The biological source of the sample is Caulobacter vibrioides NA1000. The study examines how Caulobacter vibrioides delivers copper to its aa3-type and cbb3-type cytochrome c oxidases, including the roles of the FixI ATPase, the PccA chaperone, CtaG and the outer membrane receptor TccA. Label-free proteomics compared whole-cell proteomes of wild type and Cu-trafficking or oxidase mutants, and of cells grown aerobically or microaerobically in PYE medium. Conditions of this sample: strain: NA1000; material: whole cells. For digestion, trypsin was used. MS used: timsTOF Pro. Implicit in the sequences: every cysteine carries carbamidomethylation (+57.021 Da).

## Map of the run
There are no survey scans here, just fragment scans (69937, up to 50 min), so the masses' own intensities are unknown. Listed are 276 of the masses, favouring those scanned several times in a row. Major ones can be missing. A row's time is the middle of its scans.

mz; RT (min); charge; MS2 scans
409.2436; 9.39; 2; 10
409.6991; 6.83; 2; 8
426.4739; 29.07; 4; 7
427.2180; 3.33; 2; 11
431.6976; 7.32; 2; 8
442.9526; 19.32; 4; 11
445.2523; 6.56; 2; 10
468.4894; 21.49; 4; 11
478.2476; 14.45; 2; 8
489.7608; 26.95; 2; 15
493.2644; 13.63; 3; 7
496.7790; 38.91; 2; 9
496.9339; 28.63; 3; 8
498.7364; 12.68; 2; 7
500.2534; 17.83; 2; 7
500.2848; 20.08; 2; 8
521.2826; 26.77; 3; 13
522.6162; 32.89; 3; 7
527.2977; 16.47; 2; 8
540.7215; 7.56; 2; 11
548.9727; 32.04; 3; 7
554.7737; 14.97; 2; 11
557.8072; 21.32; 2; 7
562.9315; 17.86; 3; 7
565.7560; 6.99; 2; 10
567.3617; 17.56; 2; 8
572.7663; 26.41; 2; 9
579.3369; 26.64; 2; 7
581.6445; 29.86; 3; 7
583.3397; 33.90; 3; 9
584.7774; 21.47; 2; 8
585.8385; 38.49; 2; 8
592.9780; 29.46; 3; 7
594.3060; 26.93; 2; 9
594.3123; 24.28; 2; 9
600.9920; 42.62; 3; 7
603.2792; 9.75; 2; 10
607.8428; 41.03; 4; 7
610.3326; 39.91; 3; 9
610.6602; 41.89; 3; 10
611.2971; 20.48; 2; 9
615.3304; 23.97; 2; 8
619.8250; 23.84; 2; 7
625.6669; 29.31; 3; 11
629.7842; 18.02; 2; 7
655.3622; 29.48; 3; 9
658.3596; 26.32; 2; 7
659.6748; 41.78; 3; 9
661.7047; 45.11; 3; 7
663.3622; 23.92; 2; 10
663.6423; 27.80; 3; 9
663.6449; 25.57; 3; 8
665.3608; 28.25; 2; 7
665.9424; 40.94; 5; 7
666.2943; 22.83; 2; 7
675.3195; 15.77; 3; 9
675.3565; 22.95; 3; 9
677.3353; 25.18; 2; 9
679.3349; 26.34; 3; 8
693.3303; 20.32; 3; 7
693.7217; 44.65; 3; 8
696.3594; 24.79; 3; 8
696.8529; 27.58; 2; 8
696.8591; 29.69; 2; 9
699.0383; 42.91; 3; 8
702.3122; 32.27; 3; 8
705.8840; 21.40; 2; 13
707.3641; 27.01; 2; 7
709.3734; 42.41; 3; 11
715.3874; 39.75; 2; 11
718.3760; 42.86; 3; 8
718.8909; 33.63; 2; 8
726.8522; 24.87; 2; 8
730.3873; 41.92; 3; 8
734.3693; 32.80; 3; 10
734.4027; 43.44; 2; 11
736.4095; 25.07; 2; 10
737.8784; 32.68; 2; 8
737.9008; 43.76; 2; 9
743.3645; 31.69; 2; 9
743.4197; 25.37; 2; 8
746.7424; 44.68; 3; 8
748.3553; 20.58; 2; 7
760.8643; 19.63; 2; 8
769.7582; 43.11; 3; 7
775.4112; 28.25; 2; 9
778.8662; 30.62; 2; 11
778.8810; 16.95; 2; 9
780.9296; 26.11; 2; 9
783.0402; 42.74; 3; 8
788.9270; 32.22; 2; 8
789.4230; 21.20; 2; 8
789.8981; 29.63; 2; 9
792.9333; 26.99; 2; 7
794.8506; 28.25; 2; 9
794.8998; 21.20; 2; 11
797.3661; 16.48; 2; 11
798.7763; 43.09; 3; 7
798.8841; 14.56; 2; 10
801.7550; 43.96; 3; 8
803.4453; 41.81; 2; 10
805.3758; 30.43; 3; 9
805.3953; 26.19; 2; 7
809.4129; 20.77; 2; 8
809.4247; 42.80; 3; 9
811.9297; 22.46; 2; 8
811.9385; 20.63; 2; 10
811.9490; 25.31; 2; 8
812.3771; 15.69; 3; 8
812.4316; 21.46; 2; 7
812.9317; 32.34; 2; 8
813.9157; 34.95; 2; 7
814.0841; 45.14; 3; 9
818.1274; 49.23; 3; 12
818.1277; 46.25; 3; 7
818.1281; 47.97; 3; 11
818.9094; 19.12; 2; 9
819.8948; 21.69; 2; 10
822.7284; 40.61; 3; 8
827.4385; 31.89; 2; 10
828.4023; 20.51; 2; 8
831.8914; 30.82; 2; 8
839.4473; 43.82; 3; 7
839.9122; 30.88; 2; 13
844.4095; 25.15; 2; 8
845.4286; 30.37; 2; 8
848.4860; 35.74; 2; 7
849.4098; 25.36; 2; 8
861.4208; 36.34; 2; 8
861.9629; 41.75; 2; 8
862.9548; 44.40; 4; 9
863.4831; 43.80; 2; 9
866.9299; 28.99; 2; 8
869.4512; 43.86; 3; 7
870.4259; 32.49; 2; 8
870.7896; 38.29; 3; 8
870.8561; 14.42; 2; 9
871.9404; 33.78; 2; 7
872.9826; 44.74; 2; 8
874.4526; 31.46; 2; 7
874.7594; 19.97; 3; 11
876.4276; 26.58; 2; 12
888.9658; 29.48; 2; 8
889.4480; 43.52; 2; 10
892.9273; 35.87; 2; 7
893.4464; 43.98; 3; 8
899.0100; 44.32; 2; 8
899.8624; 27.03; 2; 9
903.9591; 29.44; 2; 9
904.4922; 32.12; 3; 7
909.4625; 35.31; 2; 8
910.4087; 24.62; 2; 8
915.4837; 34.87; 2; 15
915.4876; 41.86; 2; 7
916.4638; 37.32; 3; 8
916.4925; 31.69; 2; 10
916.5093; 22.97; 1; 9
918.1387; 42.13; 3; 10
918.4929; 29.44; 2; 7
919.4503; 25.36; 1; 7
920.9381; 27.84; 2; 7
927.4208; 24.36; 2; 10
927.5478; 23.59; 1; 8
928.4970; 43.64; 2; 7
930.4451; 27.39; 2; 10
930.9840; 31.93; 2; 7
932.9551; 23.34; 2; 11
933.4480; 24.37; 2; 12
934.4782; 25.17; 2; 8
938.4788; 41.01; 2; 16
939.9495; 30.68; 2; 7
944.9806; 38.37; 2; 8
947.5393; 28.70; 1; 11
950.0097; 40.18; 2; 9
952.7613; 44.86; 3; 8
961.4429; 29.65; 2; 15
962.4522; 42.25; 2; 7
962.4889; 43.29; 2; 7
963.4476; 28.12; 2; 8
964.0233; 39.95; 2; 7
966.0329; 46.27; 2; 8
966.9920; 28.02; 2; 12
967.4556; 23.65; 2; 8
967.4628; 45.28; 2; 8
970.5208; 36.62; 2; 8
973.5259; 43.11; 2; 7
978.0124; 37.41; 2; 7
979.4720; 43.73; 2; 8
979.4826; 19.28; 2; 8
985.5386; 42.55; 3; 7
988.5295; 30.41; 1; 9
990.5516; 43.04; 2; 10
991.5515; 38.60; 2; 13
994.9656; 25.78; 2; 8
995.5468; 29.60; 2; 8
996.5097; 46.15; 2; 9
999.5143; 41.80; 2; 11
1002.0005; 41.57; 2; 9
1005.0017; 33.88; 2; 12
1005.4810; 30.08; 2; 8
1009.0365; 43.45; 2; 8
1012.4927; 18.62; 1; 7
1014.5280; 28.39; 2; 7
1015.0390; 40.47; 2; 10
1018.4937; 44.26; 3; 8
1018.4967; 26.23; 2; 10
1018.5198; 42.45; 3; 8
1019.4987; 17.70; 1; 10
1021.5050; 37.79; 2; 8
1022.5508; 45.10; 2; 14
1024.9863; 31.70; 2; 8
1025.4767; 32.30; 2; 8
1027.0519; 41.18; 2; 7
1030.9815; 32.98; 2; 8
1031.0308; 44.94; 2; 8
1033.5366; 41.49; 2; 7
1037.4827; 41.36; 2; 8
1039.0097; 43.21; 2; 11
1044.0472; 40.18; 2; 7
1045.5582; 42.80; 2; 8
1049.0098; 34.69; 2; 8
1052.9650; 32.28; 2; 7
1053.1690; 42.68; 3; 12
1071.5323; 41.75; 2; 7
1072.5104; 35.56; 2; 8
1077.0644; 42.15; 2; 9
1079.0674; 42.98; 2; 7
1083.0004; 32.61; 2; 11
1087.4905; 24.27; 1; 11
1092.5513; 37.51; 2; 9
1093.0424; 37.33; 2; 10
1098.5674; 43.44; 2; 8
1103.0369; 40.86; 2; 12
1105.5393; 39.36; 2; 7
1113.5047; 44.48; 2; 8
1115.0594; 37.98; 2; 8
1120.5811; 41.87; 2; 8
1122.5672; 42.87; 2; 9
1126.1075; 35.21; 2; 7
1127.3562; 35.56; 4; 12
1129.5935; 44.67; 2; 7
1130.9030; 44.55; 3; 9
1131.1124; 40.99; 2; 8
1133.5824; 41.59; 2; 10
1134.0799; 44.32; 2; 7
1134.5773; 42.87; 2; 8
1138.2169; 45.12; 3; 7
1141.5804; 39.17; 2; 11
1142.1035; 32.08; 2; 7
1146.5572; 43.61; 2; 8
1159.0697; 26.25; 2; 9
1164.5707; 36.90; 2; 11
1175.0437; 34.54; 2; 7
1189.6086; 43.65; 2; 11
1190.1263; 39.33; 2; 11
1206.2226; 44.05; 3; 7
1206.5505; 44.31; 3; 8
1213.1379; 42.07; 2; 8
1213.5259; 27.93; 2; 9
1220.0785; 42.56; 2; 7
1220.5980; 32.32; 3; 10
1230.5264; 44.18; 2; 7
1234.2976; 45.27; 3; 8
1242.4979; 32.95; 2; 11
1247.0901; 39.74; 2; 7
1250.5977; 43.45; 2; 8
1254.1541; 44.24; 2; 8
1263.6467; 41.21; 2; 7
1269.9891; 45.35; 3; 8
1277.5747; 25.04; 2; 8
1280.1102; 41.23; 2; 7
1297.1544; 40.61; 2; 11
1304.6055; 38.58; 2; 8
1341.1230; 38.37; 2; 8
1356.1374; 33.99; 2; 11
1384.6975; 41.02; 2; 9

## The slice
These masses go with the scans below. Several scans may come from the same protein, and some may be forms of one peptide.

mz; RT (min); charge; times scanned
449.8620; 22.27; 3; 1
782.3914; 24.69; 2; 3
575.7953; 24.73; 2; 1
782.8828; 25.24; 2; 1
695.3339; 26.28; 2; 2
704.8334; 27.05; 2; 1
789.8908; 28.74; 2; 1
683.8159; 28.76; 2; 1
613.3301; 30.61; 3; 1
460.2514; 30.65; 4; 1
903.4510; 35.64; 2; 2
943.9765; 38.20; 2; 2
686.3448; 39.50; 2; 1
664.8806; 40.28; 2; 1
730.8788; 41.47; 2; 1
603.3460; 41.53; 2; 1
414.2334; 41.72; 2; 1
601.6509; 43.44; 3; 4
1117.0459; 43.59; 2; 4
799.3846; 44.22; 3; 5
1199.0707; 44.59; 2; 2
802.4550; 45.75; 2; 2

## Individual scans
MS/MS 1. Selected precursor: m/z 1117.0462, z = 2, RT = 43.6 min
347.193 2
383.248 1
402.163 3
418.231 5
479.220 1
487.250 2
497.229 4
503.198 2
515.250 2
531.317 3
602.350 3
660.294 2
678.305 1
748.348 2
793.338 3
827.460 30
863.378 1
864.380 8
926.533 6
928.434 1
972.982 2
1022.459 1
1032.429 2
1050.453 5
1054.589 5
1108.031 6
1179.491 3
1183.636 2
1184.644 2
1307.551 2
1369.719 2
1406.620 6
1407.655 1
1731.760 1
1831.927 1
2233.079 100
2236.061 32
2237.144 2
Sequences that fit:
  GDAGTIYDAWEQVPGAALAEAK	99%
Protein: 4-hydroxyphenylpyruvate dioxygenase (CCNA_02616, A0A0H3CB33)
Fragment matches:
| m/z | ion |
|---|---|
| 347.193 | y3 |
| 402.163 | b5 |
| 418.231 | y4 |
| 487.250 | a6 |
| 497.229 | b6-H2O |
| 515.250 | b6 |
| 531.317 | y5 |
| 602.350 | y6 |
| 660.294 | b7-H2O |
| 678.305 | b7 |
| 793.338 | b8 |
| 827.460 | y9 |
| 864.380 | b9 |
| 926.533 | y10 |
| 1022.459 | a10 |
| 1032.429 | b10-H2O |
| 1050.453 | b10 |
| 1054.589 | y11 |
| 1108.031 | prec-H2O^2+ |
| 1179.491 | b11 |
| 1183.636 | y12 |
| 1184.644 | y12 isotope |
| 1307.551 | b12 |
| 1369.719 | y13 |
| 1406.620 | b13 |
| 1831.927 | y17 |
| 2233.079 | prec |

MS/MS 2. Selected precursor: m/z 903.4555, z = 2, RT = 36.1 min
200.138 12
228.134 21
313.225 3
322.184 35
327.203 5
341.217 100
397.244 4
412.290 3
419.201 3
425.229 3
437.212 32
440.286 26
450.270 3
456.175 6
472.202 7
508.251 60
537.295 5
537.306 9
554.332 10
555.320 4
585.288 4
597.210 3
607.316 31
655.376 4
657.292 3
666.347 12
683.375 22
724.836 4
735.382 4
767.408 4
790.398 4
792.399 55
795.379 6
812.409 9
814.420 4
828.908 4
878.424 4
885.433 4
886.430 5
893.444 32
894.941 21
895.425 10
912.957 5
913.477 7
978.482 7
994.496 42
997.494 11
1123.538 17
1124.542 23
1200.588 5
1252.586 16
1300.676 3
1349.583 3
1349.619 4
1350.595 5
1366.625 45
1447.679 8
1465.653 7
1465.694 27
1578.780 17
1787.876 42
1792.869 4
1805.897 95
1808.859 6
Sequences that fit:
  NLIVNEETTGQVADFR	99%
Protein: 4-hydroxyphenylpyruvate dioxygenase (CCNA_02616, A0A0H3CB33)
Fragment matches:
| m/z | ion |
|---|---|
| 200.138 | a2 |
| 228.134 | b2 |
| 313.225 | a3 |
| 322.184 | y2 |
| 327.203 | internal-IVN |
| 341.217 | b3 |
| 412.290 | a4 |
| 419.201 | y3-H2O |
| 437.212 | y3 |
| 440.286 | b4 |
| 472.202 | internal-VNEE |
| 508.251 | y4 |
| 537.306 | b5-NH3 |
| 554.332 | b5 |
| 607.316 | y5 |
| 655.376 | a6 |
| 666.347 | b6-NH3 |
| 683.375 | b6 |
| 724.836 | y13-NH3^2+ |
| 735.382 | y6 |
| 792.399 | y7 |
| 795.379 | b7-NH3 |
| 812.409 | b7 |
| 893.444 | y8 |
| 894.941 | prec-NH3^2+ |
| 913.477 | b8 |
| 994.496 | y9 |
| 997.494 | b9-NH3 |
| 1123.538 | y10 |
| 1124.542 | y10 isotope |
| 1252.586 | y11 |
| 1349.583 | y12-NH3 |
| 1350.595 | y12-NH3 isotope |
| 1366.625 | y12 |
| 1447.679 | y13-H2O |
| 1465.694 | y13 |
| 1578.780 | y14 |
| 1805.897 | prec |

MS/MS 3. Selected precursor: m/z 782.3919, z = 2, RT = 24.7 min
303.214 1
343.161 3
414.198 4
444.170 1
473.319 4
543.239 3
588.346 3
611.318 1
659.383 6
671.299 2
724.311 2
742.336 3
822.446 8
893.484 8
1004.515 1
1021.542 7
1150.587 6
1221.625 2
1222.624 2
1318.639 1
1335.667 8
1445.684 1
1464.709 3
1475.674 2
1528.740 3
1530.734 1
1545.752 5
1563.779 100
Sequences that fit:
  VENAEQAYADAVKR	99%
Protein: 4-hydroxyphenylpyruvate dioxygenase (CCNA_02616, A0A0H3CB33)
Fragment matches:
| m/z | ion |
|---|---|
| 303.214 | y2 |
| 343.161 | b3 |
| 414.198 | b4 |
| 444.170 | internal-ENAE |
| 473.319 | y4 |
| 543.239 | b5 |
| 588.346 | y5 |
| 611.318 | y11^2+ |
| 659.383 | y6 |
| 671.299 | b6 |
| 742.336 | b7 |
| 822.446 | y7 |
| 893.484 | y8 |
| 1004.515 | y9-NH3 |
| 1021.542 | y9 |
| 1150.587 | y10 |
| 1221.625 | y11 |
| 1318.639 | y12-NH3 |
| 1335.667 | y12 |
| 1464.709 | y13 |
| 1563.779 | prec |

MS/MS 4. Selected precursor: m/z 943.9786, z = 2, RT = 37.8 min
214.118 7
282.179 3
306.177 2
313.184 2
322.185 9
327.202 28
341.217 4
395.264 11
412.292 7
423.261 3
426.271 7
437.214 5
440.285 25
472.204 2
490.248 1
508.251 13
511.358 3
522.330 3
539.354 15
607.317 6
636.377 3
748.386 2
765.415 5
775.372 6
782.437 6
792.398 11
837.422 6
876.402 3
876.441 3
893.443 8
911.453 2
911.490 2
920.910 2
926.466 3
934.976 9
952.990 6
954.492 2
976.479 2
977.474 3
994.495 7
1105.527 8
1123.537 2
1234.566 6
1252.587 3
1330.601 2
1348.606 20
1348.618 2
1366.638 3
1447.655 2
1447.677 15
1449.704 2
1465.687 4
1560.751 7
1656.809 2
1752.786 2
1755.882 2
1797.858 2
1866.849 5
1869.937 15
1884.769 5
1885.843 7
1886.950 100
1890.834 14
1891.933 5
Against scan 2, this peptide measures about 81.05 Da heavier. The peaks in common include that scan's y2, y3, y4, y5, y7, y8 and y9. Moved by the same mass: that scan's y12 to 1447.677 (y13 here).
Sequences that fit:
  VNLIVNEE[Dehydrated]TTGQVADFR	80%
  VNLIVNE[Dehydrated]ETTGQVADFR	5%
Protein: 4-hydroxyphenylpyruvate dioxygenase (CCNA_02616, A0A0H3CB33)
Fragment matches for the leading candidate:
| m/z | ion |
|---|---|
| 214.118 | b2 |
| 322.185 | y2 |
| 327.202 | b3 |
| 341.217 | internal-NLI |
| 412.292 | a4 |
| 423.261 | b4-NH3 |
| 437.214 | y3 |
| 440.285 | b4 |
| 508.251 | y4 |
| 511.358 | a5 |
| 522.330 | b5-NH3 |
| 539.354 | b5 |
| 607.317 | y5 |
| 636.377 | b6-NH3 |
| 765.415 | b7-NH3 |
| 775.372 | y7-NH3 |
| 782.437 | b7 |
| 792.398 | y7 |
| 837.422 | y15^2+ |
| 876.441 | b8-NH3 |
| 893.443 | y8 |
| 934.976 | prec-H2O^2+ |
| 976.479 | y9-H2O |
| 977.474 | y9-NH3 |
| 994.495 | y9 |
| 1105.527 | y10 |
| 1234.566 | y11 |
| 1330.601 | y12-H2O |
| 1348.618 | y12 |
| 1447.677 | y13 |
| 1560.751 | y14 |
| 1656.809 | y15-NH3 |
| 1886.950 | prec |

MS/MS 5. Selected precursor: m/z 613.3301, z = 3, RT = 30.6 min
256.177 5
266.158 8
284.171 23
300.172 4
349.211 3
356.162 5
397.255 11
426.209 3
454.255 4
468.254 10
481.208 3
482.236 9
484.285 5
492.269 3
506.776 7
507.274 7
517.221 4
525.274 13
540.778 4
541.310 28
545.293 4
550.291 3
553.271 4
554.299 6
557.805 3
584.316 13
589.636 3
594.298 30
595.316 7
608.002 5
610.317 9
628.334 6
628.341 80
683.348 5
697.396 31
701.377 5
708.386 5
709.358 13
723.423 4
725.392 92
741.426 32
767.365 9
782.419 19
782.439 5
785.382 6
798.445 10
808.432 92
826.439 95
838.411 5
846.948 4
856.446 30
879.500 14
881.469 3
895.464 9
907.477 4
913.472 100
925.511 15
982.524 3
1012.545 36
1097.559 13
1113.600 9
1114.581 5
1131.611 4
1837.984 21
Sequences that fit:
  VRPDGSITVGDLSGSIHK	99%
Protein: DNA methyltransferase CcrM (ccrMIM, B8GZ33)
Fragment matches:
| m/z | ion |
|---|---|
| 256.177 | b2 |
| 284.171 | y2 |
| 397.255 | y3 |
| 426.209 | internal-RPDG |
| 454.255 | b9-H2O^2+ |
| 468.254 | b4 |
| 484.285 | y4 |
| 506.776 | y10^2+ |
| 507.274 | b5-H2O |
| 525.274 | b5 |
| 541.310 | y5 |
| 594.298 | b6-H2O |
| 628.341 | y6 |
| 697.396 | a7 |
| 723.423 | y7-H2O |
| 725.392 | b7 |
| 741.426 | y7 |
| 798.445 | a8 |
| 808.432 | b8-H2O |
| 826.439 | b8 |
| 856.446 | y8 |
| 895.464 | y9-H2O |
| 913.472 | y9 |
| 925.511 | b9 |
| 982.524 | b10 |
| 1012.545 | y10 |
| 1097.559 | b11 |
| 1113.600 | y11 |
| 1837.984 | prec |

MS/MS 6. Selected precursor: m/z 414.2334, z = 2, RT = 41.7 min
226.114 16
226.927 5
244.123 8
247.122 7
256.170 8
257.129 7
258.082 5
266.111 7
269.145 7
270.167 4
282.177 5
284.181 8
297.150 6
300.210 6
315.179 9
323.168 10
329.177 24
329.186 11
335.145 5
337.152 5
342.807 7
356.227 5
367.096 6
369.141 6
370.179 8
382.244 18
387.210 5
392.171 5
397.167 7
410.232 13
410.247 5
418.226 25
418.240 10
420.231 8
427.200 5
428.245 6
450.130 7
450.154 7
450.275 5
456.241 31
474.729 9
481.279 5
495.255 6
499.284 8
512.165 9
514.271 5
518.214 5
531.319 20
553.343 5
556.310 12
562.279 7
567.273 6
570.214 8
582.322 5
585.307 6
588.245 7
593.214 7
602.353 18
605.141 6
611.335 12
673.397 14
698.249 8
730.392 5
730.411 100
Against scan 1, this peptide measures about 1405.63 Da lighter. The peaks in common include that scan's y4, y5 and y6.
Sequences that fit:
  PGAALAEAK	99%
Protein: 4-hydroxyphenylpyruvate dioxygenase (CCNA_02616, A0A0H3CB33)
Fragment matches:
| m/z | ion |
|---|---|
| 226.114 | b3 |
| 297.150 | b4 |
| 329.186 | y3-H2O |
| 382.244 | a5 |
| 410.247 | b5 |
| 418.226 | y4 |
| 481.279 | b6 |
| 531.319 | y5 |
| 602.353 | y6 |
| 673.397 | y7 |
| 730.411 | y8 |

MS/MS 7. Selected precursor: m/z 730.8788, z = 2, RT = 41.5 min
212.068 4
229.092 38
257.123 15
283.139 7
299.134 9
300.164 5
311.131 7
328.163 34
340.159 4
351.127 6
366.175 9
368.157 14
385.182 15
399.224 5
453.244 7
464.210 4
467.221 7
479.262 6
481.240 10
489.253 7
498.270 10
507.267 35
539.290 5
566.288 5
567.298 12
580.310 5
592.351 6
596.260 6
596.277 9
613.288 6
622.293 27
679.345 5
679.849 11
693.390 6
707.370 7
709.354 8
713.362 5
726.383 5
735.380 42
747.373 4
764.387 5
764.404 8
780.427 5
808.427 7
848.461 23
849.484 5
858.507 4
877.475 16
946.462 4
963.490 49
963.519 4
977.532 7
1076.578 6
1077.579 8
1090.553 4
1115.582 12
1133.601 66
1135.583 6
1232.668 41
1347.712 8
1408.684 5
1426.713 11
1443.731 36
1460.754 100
Sequences that fit:
  NNVGLDLLDHLTH	99%
Protein: 4-hydroxyphenylpyruvate dioxygenase (CCNA_02616, A0A0H3CB33)
Fragment matches:
| m/z | ion |
|---|---|
| 212.068 | b2-NH3 |
| 229.092 | b2 |
| 257.123 | y2 |
| 300.164 | a3 |
| 311.131 | b3-NH3 |
| 328.163 | b3 |
| 366.175 | internal-LDH |
| 368.157 | b4-NH3 |
| 385.182 | b4 |
| 399.224 | internal-GLDL |
| 479.262 | internal-LLDH |
| 481.240 | b5-NH3 |
| 489.253 | y4-H2O |
| 498.270 | b5 |
| 507.267 | y4 |
| 567.298 | y10^2+ |
| 596.260 | b6-NH3 |
| 613.288 | b6 |
| 622.293 | y5 |
| 709.354 | b7-NH3 |
| 726.383 | b7 |
| 735.380 | y6 |
| 848.461 | y7 |
| 963.490 | y8 |
| 1076.578 | y9 |
| 1077.579 | y9 isotope |
| 1115.582 | y10-H2O |
| 1133.601 | y10 |
| 1232.668 | y11 |
| 1460.754 | prec |

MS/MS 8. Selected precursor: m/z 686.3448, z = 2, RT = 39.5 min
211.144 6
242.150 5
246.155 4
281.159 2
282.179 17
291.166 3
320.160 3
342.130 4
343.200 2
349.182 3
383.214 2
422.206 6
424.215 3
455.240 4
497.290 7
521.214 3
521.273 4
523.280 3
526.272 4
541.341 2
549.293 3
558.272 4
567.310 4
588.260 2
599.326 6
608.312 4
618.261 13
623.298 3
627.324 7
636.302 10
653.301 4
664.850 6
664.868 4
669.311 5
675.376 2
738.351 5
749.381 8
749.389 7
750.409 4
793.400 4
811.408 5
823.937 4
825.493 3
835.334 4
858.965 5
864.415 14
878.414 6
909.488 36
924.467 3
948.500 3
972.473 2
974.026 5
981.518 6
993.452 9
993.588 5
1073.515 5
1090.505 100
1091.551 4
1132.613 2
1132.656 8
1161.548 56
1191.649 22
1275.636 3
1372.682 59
Sequences that fit:
  PIAPEDLDVMGSK	99%
Protein: DNA methyltransferase CcrM (ccrMIM, B8GZ33)
Fragment matches:
| m/z | ion |
|---|---|
| 211.144 | b2 |
| 282.179 | b3 |
| 291.166 | y3 |
| 342.130 | internal-PED |
| 422.206 | y4 |
| 521.273 | y5 |
| 623.298 | b6 |
| 636.302 | y6 |
| 669.311 | internal-PEDLDV |
| 749.389 | y7 |
| 864.415 | y8 |
| 993.452 | y9 |
| 1090.505 | y10 |
| 1161.548 | y11 |

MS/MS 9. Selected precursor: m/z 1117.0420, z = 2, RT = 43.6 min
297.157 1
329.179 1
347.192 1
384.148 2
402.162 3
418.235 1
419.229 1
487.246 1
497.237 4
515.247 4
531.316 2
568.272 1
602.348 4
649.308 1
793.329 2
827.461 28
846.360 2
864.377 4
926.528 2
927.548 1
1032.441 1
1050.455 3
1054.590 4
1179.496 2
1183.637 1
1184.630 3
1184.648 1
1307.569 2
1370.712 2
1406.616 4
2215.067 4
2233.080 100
Same precursor as scan 1 and at about the same time. Recurring here: scan 1's y3, y4, y5, y6, y9, y10, y11 and y12.
Sequences that fit:
  GDAGTIYDAWEQVPGAALAEAK	99%
Protein: 4-hydroxyphenylpyruvate dioxygenase (CCNA_02616, A0A0H3CB33)
Fragment matches:
| m/z | ion |
|---|---|
| 297.157 | internal-PGAA |
| 329.179 | y3-H2O |
| 347.192 | y3 |
| 384.148 | b5-H2O |
| 402.162 | b5 |
| 418.235 | y4 |
| 497.237 | b6-H2O |
| 515.247 | b6 |
| 531.316 | y5 |
| 602.348 | y6 |
| 793.329 | b8 |
| 827.461 | y9 |
| 846.360 | b9-H2O |
| 864.377 | b9 |
| 926.528 | y10 |
| 1032.441 | b10-H2O |
| 1050.455 | b10 |
| 1054.590 | y11 |
| 1179.496 | b11 |
| 1183.637 | y12 |
| 1184.648 | y12 isotope |
| 1307.569 | b12 |
| 1406.616 | b13 |
| 2233.080 | prec |

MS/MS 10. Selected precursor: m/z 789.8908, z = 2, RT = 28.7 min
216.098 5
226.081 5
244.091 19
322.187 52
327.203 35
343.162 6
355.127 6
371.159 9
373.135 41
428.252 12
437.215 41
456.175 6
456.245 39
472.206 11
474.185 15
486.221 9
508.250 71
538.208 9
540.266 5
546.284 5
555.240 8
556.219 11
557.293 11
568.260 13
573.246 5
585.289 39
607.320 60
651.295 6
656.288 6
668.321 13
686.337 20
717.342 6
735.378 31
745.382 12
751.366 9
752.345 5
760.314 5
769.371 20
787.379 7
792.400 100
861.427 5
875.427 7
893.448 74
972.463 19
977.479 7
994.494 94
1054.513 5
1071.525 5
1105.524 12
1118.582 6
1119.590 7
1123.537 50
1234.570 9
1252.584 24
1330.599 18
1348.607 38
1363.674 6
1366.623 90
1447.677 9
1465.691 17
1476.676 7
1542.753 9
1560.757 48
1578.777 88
Against scan 2, this peptide measures about 227.13 Da lighter. Shared peaks include that scan's y6, y7, y8, y9, y10, y11, y12 and y13. Moved by the same mass: that scan's b5 to 327.203 (b3 here), b6 to 456.245 (b4 here), b7 to 585.289 (b5 here), b8 to 686.337 (b6 here).
Sequences that fit:
  IVNEETTGQVADFR	99%
Protein: 4-hydroxyphenylpyruvate dioxygenase (CCNA_02616, A0A0H3CB33)
Fragment matches:
| m/z | ion |
|---|---|
| 216.098 | internal-NE-CO |
| 226.081 | internal-NE-H2O |
| 244.091 | internal-NE |
| 322.187 | y2 |
| 327.203 | b3 |
| 343.162 | internal-VNE |
| 355.127 | internal-NEE-H2O |
| 373.135 | internal-NEE |
| 428.252 | a4 |
| 437.215 | y3 |
| 456.245 | b4 |
| 472.206 | internal-VNEE |
| 474.185 | internal-NEET |
| 508.250 | y4 |
| 557.293 | a5 |
| 568.260 | b5-NH3 |
| 585.289 | b5 |
| 607.320 | y5 |
| 668.321 | b6-H2O |
| 686.337 | b6 |
| 735.378 | y6 |
| 769.371 | b7-H2O |
| 787.379 | b7 |
| 792.400 | y7 |
| 893.448 | y8 |
| 972.463 | b9 |
| 994.494 | y9 |
| 1054.513 | b10-NH3 |
| 1071.525 | b10 |
| 1105.524 | y10-H2O |
| 1123.537 | y10 |
| 1234.570 | y11-H2O |
| 1252.584 | y11 |
| 1348.607 | y12-H2O |
| 1366.623 | y12 |
| 1447.677 | y13-H2O |
| 1465.691 | y13 |
| 1578.777 | prec |

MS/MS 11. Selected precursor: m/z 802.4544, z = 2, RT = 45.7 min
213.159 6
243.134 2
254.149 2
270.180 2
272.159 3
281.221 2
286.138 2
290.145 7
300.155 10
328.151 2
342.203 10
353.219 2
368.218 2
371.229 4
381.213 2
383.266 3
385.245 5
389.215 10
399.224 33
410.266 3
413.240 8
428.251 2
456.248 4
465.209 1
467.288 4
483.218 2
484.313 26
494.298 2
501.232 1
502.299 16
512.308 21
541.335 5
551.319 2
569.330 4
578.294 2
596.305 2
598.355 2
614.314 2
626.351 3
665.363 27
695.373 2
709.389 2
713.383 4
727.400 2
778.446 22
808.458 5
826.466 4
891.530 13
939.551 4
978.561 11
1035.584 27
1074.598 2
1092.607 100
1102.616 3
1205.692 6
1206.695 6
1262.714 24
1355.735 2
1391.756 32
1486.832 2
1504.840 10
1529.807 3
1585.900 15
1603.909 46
Sequences that fit:
  VLEGIGGSLLYLVDR	99%
Protein: 4-hydroxyphenylpyruvate dioxygenase (CCNA_02616, A0A0H3CB33)
Fragment matches:
| m/z | ion |
|---|---|
| 213.159 | b2 |
| 243.134 | internal-LE |
| 290.145 | y2 |
| 300.155 | internal-LEG |
| 342.203 | b3 |
| 371.229 | a4 |
| 381.213 | b4-H2O |
| 389.215 | y3 |
| 399.224 | b4 |
| 413.240 | internal-LEGI |
| 484.313 | a5 |
| 494.298 | b5-H2O |
| 502.299 | y4 |
| 512.308 | b5 |
| 541.335 | a6 |
| 551.319 | b6-H2O |
| 569.330 | b6 |
| 598.355 | a7 |
| 626.351 | b7 |
| 665.363 | y5 |
| 695.373 | b8-H2O |
| 713.383 | b8 |
| 778.446 | y6 |
| 808.458 | b9-H2O |
| 826.466 | b9 |
| 891.530 | y7 |
| 939.551 | b10 |
| 978.561 | y8 |
| 1035.584 | y9 |
| 1074.598 | y10-H2O |
| 1092.607 | y10 |
| 1102.616 | b11 |
| 1205.692 | y11 |
| 1206.695 | y11 isotope |
| 1262.714 | y12 |
| 1391.756 | y13 |
| 1486.832 | y14-H2O |
| 1504.840 | y14 |
| 1603.909 | prec |

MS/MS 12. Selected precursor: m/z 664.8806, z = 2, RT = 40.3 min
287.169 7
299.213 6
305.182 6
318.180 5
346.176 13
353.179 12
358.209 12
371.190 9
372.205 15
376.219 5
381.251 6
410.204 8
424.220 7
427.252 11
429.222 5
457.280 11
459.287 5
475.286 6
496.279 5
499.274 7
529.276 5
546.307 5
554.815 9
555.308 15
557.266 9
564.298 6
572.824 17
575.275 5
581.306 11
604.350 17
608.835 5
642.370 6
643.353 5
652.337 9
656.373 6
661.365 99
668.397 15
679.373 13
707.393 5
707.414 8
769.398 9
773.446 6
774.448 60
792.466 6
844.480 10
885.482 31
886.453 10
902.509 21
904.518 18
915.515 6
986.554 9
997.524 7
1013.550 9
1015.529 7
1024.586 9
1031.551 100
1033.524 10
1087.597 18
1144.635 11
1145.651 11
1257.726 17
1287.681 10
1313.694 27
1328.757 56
Sequences that fit: no confident match

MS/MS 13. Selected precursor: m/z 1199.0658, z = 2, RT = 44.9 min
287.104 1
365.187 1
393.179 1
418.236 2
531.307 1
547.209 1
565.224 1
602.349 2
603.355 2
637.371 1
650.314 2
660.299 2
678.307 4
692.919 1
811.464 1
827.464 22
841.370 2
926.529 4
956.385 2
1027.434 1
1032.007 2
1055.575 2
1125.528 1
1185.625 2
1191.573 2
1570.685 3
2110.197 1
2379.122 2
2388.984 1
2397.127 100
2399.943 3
Relative to scan 1, this peptide measures about 164.04 Da heavier. Recurring here: that scan's y4, y5, y6, y9 and y10. Moved by the same mass: that scan's b13 to 1570.685 (b14 here).
Sequences that fit:
  YGDAGTIYDAWEQ[Deamidated]VPGAALAEAK	98%
Protein: 4-hydroxyphenylpyruvate dioxygenase (CCNA_02616, A0A0H3CB33)
Fragment matches:
| m/z | ion |
|---|---|
| 418.236 | y4 |
| 531.307 | y5 |
| 547.209 | b6-H2O |
| 565.224 | b6 |
| 602.349 | y6 |
| 650.314 | a7 |
| 660.299 | b7-H2O |
| 678.307 | b7 |
| 827.464 | y9 |
| 841.370 | b8 |
| 926.529 | y10 |
| 956.385 | b9 |
| 1027.434 | b10 |
| 1055.575 | y11 |
| 1570.685 | b14 |
| 2397.127 | prec |

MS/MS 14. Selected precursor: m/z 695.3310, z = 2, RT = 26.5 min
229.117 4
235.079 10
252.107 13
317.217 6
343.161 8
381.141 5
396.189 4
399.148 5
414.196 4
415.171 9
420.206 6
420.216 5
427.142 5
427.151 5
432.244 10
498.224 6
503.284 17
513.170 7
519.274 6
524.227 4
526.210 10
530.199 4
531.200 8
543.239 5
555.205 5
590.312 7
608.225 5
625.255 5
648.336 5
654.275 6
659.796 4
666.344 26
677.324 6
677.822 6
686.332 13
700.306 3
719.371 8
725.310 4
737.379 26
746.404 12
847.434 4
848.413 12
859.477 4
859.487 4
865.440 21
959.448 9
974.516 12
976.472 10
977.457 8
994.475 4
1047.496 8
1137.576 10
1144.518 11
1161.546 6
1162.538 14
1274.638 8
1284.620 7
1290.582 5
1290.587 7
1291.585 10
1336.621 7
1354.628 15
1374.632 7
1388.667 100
Against scan 3, the neutral mass is about 174.12 Da lighter. Recurring here: that scan's b3 and b4. Moved by the same mass: that scan's y10 to 976.472 (y9 here), y11 to 1047.496 (y10 here), y12 to 1161.546 (y11 here), y13 to 1290.587 (y12 here).
Sequences that fit:
  VENAE[Dehydrated]QAYADAVK	85%
Protein: 4-hydroxyphenylpyruvate dioxygenase (CCNA_02616, A0A0H3CB33)
Fragment matches:
| m/z | ion |
|---|---|
| 229.117 | b2 |
| 317.217 | y3 |
| 343.161 | b3 |
| 396.189 | b4-H2O |
| 414.196 | b4 |
| 432.244 | y4 |
| 503.284 | y5 |
| 648.336 | y6-H2O |
| 666.344 | y6 |
| 686.332 | prec-H2O^2+ |
| 719.371 | y7-H2O |
| 737.379 | y7 |
| 847.434 | y8-H2O |
| 848.413 | y8-NH3 |
| 865.440 | y8 |
| 959.448 | y9-NH3 |
| 976.472 | y9 |
| 1047.496 | y10 |
| 1144.518 | y11-NH3 |
| 1161.546 | y11 |
| 1290.587 | y12 |
| 1291.585 | y12 isotope |

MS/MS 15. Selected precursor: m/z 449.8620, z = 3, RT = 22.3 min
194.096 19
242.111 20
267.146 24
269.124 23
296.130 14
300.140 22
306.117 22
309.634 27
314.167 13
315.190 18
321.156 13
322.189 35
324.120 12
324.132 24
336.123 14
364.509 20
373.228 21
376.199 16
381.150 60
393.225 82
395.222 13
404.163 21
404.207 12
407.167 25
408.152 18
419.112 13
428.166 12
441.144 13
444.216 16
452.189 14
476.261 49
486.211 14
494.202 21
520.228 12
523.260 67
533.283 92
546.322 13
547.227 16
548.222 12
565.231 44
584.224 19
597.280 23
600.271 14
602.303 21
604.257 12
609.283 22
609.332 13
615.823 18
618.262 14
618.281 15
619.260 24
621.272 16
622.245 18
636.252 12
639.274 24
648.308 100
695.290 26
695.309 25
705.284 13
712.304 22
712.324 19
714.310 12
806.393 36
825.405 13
Sequences that fit:
  ADHGPSAN[Deamidated]GM[Oxidation]AFR	99%
Protein: 4-hydroxyphenylpyruvate dioxygenase (CCNA_02616, A0A0H3CB33)
Fragment matches:
| m/z | ion |
|---|---|
| 242.111 | internal-GPS |
| 296.130 | a3 |
| 306.117 | b3-H2O |
| 309.634 | b7-H2O^2+ |
| 322.189 | y2 |
| 324.132 | b3 |
| 376.199 | y3-NH3 |
| 381.150 | b4 |
| 393.225 | y3 |
| 407.167 | internal-DHGP |
| 476.261 | y4-CH4SO |
| 533.283 | y5-CH4SO |
| 547.227 | b6-H2O |
| 565.231 | b6 |
| 597.280 | y5 |
| 618.262 | b7-H2O |
| 648.308 | y6-CH4SO |
| 695.290 | y6-NH3 |
| 712.304 | y6 |

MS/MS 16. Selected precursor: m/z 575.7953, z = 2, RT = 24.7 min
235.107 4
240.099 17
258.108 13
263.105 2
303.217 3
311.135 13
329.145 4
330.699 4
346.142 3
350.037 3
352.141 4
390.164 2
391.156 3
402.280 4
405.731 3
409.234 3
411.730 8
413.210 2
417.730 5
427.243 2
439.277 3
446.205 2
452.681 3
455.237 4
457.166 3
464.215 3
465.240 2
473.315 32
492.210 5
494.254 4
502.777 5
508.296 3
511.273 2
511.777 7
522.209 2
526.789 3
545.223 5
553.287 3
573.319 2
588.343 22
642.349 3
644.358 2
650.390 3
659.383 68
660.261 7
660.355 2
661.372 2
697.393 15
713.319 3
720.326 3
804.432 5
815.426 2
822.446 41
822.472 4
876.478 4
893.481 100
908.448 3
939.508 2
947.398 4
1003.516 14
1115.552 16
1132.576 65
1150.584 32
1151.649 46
Relative to scan 3, the neutral mass is about 413.19 Da lighter. Recurring here: that scan's y2, y4, y5, y6, y7 and y8. Shifted by that mass: scan 3's b6 to 258.108 (b2 here), b7 to 329.145 (b3 here).
Sequences that fit:
  EQAYADAVKR	99%
Protein: 4-hydroxyphenylpyruvate dioxygenase (CCNA_02616, A0A0H3CB33)
Fragment matches:
| m/z | ion |
|---|---|
| 235.107 | internal-AY |
| 240.099 | b2-H2O |
| 258.108 | b2 |
| 303.217 | y2 |
| 311.135 | b3-H2O |
| 329.145 | b3 |
| 402.280 | y3 |
| 411.730 | y7^2+ |
| 464.215 | a4 |
| 473.315 | y4 |
| 492.210 | b4 |
| 511.273 | y9^2+ |
| 588.343 | y5 |
| 642.349 | y6-NH3 |
| 659.383 | y6 |
| 660.261 | b6-H2O |
| 804.432 | y7-H2O |
| 822.446 | y7 |
| 893.481 | y8 |
| 1003.516 | y9-H2O |
| 1150.584 | prec |

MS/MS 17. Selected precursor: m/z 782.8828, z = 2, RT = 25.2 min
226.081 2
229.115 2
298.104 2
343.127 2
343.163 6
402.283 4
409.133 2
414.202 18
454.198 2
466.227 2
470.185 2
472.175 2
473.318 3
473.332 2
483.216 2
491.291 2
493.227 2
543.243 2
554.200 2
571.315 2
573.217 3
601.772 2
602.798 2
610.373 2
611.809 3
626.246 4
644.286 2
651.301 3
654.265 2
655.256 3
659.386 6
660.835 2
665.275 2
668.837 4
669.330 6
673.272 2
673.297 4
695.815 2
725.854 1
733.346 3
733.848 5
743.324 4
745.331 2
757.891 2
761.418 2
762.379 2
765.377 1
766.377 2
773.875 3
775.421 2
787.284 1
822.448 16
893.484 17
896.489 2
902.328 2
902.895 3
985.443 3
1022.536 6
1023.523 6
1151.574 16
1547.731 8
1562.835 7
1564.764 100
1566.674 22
Against scan 3, this peptide measures about 0.98 Da heavier. The peaks in common include scan 3's b3, b4, b5, y4, y6, y7 and y8. Moved by the same mass, divided by the ion's charge: that scan's b7 to 743.324, y9 to 1022.536, y10 to 1151.574, y11^2+ to 611.809.
Sequences that fit:
  VENAEQ[Deamidated]AYADAVKR	99%
Protein: 4-hydroxyphenylpyruvate dioxygenase (CCNA_02616, A0A0H3CB33)
Fragment matches:
| m/z | ion |
|---|---|
| 229.115 | b2 |
| 343.163 | b3 |
| 402.283 | y3 |
| 414.202 | b4 |
| 473.318 | y4 |
| 543.243 | b5 |
| 571.315 | y5-NH3 |
| 602.798 | y11-H2O^2+ |
| 611.809 | y11^2+ |
| 654.265 | b6-H2O |
| 655.256 | b6-NH3 |
| 659.386 | y6 |
| 668.837 | y12^2+ |
| 695.815 | b13^2+ |
| 733.346 | y13^2+ |
| 743.324 | b7 |
| 773.875 | prec-H2O^2+ |
| 822.448 | y7 |
| 893.484 | y8 |
| 1022.536 | y9 |
| 1151.574 | y10 |
| 1564.764 | prec |

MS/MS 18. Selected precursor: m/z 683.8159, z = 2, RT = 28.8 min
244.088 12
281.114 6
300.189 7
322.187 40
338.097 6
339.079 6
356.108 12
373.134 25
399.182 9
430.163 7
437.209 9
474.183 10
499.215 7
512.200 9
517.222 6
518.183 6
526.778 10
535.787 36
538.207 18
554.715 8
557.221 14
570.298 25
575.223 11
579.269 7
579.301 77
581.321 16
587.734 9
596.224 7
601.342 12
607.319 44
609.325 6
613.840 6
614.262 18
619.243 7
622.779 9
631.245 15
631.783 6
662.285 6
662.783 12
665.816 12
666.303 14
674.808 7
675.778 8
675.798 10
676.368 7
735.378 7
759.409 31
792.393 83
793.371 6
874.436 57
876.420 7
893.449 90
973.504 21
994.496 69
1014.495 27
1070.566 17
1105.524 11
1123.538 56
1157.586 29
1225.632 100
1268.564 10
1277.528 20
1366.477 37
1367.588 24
Relative to scan 10, the neutral mass is about 212.15 Da lighter. Recurring here: that scan's y2, y3, y5, y6, y7, y8, y9 and y10. Moved by the same mass: scan 10's b4 to 244.088 (b2 here), b5 to 373.134 (b3 here), b6 to 474.183 (b4 here), b7 to 575.223 (b5 here).
Sequences that fit:
  NEETTGQVADFR	99%
Protein: 4-hydroxyphenylpyruvate dioxygenase (CCNA_02616, A0A0H3CB33)
Fragment matches:
| m/z | ion |
|---|---|
| 244.088 | b2 |
| 322.187 | y2 |
| 356.108 | b3-NH3 |
| 373.134 | b3 |
| 437.209 | y3 |
| 474.183 | b4 |
| 557.221 | b5-H2O |
| 575.223 | b5 |
| 607.319 | y5 |
| 674.808 | prec-H2O^2+ |
| 735.378 | y6 |
| 792.393 | y7 |
| 876.420 | y8-NH3 |
| 893.449 | y8 |
| 994.496 | y9 |
| 1105.524 | y10-H2O |
| 1123.538 | y10 |

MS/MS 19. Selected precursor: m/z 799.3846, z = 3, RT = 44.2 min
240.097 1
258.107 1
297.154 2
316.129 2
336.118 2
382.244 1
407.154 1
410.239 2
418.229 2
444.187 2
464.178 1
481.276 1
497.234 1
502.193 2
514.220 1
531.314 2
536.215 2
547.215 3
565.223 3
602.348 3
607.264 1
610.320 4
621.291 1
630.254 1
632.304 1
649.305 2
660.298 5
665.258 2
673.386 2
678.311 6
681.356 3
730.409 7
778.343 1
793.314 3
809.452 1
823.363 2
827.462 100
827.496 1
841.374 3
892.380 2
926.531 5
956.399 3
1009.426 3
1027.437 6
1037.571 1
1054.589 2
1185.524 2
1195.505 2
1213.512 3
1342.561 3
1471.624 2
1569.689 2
Relative to scan 13, the neutral mass is about 0.99 Da lighter. Shared peaks include scan 13's b8, b9, b10, y4, y5, y6, y9 and y10. Moved by the same mass: that scan's b14 to 1569.689, y11 to 1054.589.
Sequences that fit:
  YGDAGTIYDAWEQVPGAALAEAK	99%
Protein: 4-hydroxyphenylpyruvate dioxygenase (CCNA_02616, A0A0H3CB33)
Fragment matches:
| m/z | ion |
|---|---|
| 240.097 | internal-EQ-H2O |
| 258.107 | internal-EQ |
| 297.154 | internal-PGAA |
| 316.129 | internal-WE |
| 336.118 | b3 |
| 407.154 | b4 |
| 410.239 | internal-PGAAL |
| 418.229 | y4 |
| 444.187 | internal-WEQ |
| 464.178 | b5 |
| 481.276 | internal-PGAALA |
| 502.193 | internal-DAWE |
| 531.314 | y5 |
| 536.215 | internal-YDAW |
| 547.215 | b6-H2O |
| 565.223 | b6 |
| 602.348 | y6 |
| 660.298 | b7-H2O |
| 673.386 | y7 |
| 678.311 | b7 |
| 730.409 | y8 |
| 809.452 | y9-H2O |
| 823.363 | b8-H2O |
| 827.462 | y9 |
| 841.374 | b8 |
| 926.531 | y10 |
| 956.399 | b9 |
| 1009.426 | b10-H2O |
| 1027.437 | b10 |
| 1037.571 | y11-NH3 |
| 1054.589 | y11 |
| 1185.524 | a11 |
| 1195.505 | b11-H2O |
| 1213.512 | b11 |
| 1342.561 | b12 |
| 1569.689 | b14 |

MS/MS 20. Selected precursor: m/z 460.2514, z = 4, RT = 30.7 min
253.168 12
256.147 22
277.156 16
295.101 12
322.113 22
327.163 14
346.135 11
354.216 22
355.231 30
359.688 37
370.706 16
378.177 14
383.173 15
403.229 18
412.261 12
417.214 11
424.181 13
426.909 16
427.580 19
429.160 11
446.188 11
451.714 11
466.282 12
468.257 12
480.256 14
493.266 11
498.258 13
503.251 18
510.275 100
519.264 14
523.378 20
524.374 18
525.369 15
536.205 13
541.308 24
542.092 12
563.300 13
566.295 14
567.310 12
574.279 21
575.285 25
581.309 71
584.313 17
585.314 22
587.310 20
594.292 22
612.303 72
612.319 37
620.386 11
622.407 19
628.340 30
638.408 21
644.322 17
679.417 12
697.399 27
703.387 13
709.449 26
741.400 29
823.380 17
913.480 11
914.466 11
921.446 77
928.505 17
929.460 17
Same neutral mass as scan 5, in a different charge state and at about the same time. The peaks in common include that scan's b4, y5, y6 and y9.
Sequences that fit:
  VRPDGSITVGDLSGSIHK	90%
Protein: DNA methyltransferase CcrM (ccrMIM, B8GZ33)
Fragment matches:
| m/z | ion |
|---|---|
| 466.282 | y4-H2O |
| 468.257 | b4 |
| 498.258 | y10-NH3^2+ |
| 541.308 | y5 |
| 584.313 | a6 |
| 594.292 | b6-H2O |
| 612.303 | b6 |
| 628.340 | y6 |
| 913.480 | y9 |

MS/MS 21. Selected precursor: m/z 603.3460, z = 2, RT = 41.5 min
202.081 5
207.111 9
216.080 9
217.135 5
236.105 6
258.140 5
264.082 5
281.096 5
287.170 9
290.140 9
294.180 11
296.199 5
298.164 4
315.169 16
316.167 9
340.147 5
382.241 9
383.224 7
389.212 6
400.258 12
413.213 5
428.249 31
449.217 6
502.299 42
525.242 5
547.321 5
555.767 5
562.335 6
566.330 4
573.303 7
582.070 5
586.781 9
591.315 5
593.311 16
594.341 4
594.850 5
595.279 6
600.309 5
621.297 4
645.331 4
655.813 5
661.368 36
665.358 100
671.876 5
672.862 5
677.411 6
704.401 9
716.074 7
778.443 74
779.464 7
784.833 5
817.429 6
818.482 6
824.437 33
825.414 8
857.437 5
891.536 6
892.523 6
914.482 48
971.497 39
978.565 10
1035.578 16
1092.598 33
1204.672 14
Relative to scan 11, this peptide measures about 398.22 Da lighter. Shared peaks include that scan's y3, y4, y5, y6, y7, y8, y9 and y10. Shifted by that mass: scan 11's b8 to 315.169 (b4 here), b9 to 428.249 (b5 here), b11 to 704.401 (b7 here).
Sequences that fit:
  IGGSLLYLVDR	99%
Protein: 4-hydroxyphenylpyruvate dioxygenase (CCNA_02616, A0A0H3CB33)
Fragment matches:
| m/z | ion |
|---|---|
| 202.081 | internal-GGS |
| 287.170 | a4 |
| 290.140 | y2 |
| 315.169 | b4 |
| 389.212 | y3 |
| 428.249 | b5 |
| 502.299 | y4 |
| 594.341 | prec-H2O^2+ |
| 665.358 | y5 |
| 704.401 | b7 |
| 778.443 | y6 |
| 891.536 | y7 |
| 978.565 | y8 |
| 1035.578 | y9 |
| 1092.598 | y10 |

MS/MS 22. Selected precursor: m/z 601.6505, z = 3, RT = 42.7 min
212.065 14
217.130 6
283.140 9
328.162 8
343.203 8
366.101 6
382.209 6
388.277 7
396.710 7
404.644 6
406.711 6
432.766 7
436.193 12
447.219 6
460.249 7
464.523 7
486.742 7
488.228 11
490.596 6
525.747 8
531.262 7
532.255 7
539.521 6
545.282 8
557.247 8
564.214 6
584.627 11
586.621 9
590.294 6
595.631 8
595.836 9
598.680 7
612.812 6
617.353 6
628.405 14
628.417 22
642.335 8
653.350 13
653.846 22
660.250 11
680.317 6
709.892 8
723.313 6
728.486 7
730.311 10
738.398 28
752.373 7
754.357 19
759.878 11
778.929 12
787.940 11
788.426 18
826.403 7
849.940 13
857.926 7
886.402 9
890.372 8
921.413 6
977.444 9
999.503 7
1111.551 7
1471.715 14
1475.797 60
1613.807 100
Sequences that fit:
  NNVGLDLLDHLTHN[Deamidated]VK	40%
Protein: 4-hydroxyphenylpyruvate dioxygenase (CCNA_02616, A0A0H3CB33), if the peptide is right
Fragment matches:
| m/z | ion |
|---|---|
| 328.162 | b3 |
| 343.203 | y3-H2O |
| 595.836 | y10^2+ |
| 653.350 | b12^2+ |
| 709.892 | y12^2+ |
| 738.398 | y13^2+ |
| 778.929 | y14-H2O^2+ |
| 787.940 | y14^2+ |
| 1475.797 | y13 |

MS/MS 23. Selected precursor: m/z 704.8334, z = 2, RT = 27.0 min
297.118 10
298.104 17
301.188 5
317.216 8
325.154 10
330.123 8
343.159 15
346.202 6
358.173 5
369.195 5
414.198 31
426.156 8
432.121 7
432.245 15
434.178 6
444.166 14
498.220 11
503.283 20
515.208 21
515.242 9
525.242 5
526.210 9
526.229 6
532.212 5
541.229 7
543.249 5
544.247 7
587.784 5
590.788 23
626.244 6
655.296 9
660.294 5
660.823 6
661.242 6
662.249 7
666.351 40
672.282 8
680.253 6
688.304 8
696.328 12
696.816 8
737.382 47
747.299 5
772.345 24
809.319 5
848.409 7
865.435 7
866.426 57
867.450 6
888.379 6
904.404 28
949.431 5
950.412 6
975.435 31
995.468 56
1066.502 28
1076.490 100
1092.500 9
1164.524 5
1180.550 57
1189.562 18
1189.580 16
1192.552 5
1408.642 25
Against scan 17, the neutral mass is about 156.10 Da lighter. Recurring here: that scan's b3, b4 and b5. Shifted by that mass: scan 17's y4 to 317.216 (y3 here), y6 to 503.283 (y5 here), y7 to 666.351 (y6 here), y8 to 737.382 (y7 here), y9 to 866.426 (y8 here).
Sequences that fit:
  VENAEQ[Deamidated]AYADAVK	99%
Protein: 4-hydroxyphenylpyruvate dioxygenase (CCNA_02616, A0A0H3CB33)
Fragment matches:
| m/z | ion |
|---|---|
| 317.216 | y3 |
| 325.154 | b3-H2O |
| 343.159 | b3 |
| 369.195 | y7^2+ |
| 414.198 | b4 |
| 432.245 | y4 |
| 503.283 | y5 |
| 525.242 | y10-NH3^2+ |
| 526.210 | b5-NH3 |
| 543.249 | b5 |
| 590.788 | y11^2+ |
| 655.296 | y12^2+ |
| 666.351 | y6 |
| 672.282 | b6 |
| 696.328 | prec-NH3^2+ |
| 737.382 | y7 |
| 848.409 | y8-H2O |
| 866.426 | y8 |
| 888.379 | b8-H2O |
| 995.468 | y9 |
| 1066.502 | y10 |
| 1180.550 | y11 |

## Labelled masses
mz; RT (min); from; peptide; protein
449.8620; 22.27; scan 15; ADHGPSAN[Deamidated]GM[Oxidation]AFR; 4-hydroxyphenylpyruvate dioxygenase (A0A0H3CB33)
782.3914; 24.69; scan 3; VENAEQAYADAVKR; 4-hydroxyphenylpyruvate dioxygenase (A0A0H3CB33)
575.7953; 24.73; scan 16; EQAYADAVKR; 4-hydroxyphenylpyruvate dioxygenase (A0A0H3CB33)
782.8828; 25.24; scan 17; VENAEQ[Deamidated]AYADAVKR; 4-hydroxyphenylpyruvate dioxygenase (A0A0H3CB33)
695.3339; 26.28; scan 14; VENAE[Dehydrated]QAYADAVK; 4-hydroxyphenylpyruvate dioxygenase (A0A0H3CB33)
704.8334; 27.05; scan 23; VENAEQ[Deamidated]AYADAVK; 4-hydroxyphenylpyruvate dioxygenase (A0A0H3CB33)
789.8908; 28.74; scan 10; IVNEETTGQVADFR; 4-hydroxyphenylpyruvate dioxygenase (A0A0H3CB33)
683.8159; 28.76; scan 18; NEETTGQVADFR; 4-hydroxyphenylpyruvate dioxygenase (A0A0H3CB33)
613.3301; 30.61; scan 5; VRPDGSITVGDLSGSIHK; ccrMIM
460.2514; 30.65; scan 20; VRPDGSITVGDLSGSIHK; ccrMIM
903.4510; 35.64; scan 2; NLIVNEETTGQVADFR; 4-hydroxyphenylpyruvate dioxygenase (A0A0H3CB33)
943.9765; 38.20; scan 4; VNLIVNEE[Dehydrated]TTGQVADFR (site uncertain); 4-hydroxyphenylpyruvate dioxygenase (A0A0H3CB33)
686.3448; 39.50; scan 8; PIAPEDLDVMGSK; ccrMIM
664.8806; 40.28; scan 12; unlabelled; -
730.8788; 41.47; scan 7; NNVGLDLLDHLTH; 4-hydroxyphenylpyruvate dioxygenase (A0A0H3CB33)
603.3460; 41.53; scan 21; IGGSLLYLVDR; 4-hydroxyphenylpyruvate dioxygenase (A0A0H3CB33)
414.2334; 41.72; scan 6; PGAALAEAK; 4-hydroxyphenylpyruvate dioxygenase (A0A0H3CB33)
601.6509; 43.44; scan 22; NNVGLDLLDHLTHN[Deamidated]VK (only a guess); 4-hydroxyphenylpyruvate dioxygenase (A0A0H3CB33), if the peptide is right
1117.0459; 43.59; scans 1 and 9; GDAGTIYDAWEQVPGAALAEAK; 4-hydroxyphenylpyruvate dioxygenase (A0A0H3CB33)
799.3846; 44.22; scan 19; YGDAGTIYDAWEQVPGAALAEAK; 4-hydroxyphenylpyruvate dioxygenase (A0A0H3CB33)
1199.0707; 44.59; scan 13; YGDAGTIYDAWEQ[Deamidated]VPGAALAEAK; 4-hydroxyphenylpyruvate dioxygenase (A0A0H3CB33)
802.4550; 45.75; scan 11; VLEGIGGSLLYLVDR; 4-hydroxyphenylpyruvate dioxygenase (A0A0H3CB33)

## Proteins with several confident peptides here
- Scans 1, 2, 3, 4, 6, 7, 9, 10, 11, 13, 14, 15, 16, 17, 18, 19, 21 and 23: 14 peptides of 4-hydroxyphenylpyruvate dioxygenase (CCNA_02616, A0A0H3CB33). These scans cover residues 56-99 and 117-167 of its 357 residues. Scan 22 may belong here too.
- Scans 5, 8 and 20: 2 peptides of DNA methyltransferase CcrM (ccrMIM, B8GZ33). These scans cover residues 255-267 and 301-318 of its 358 residues.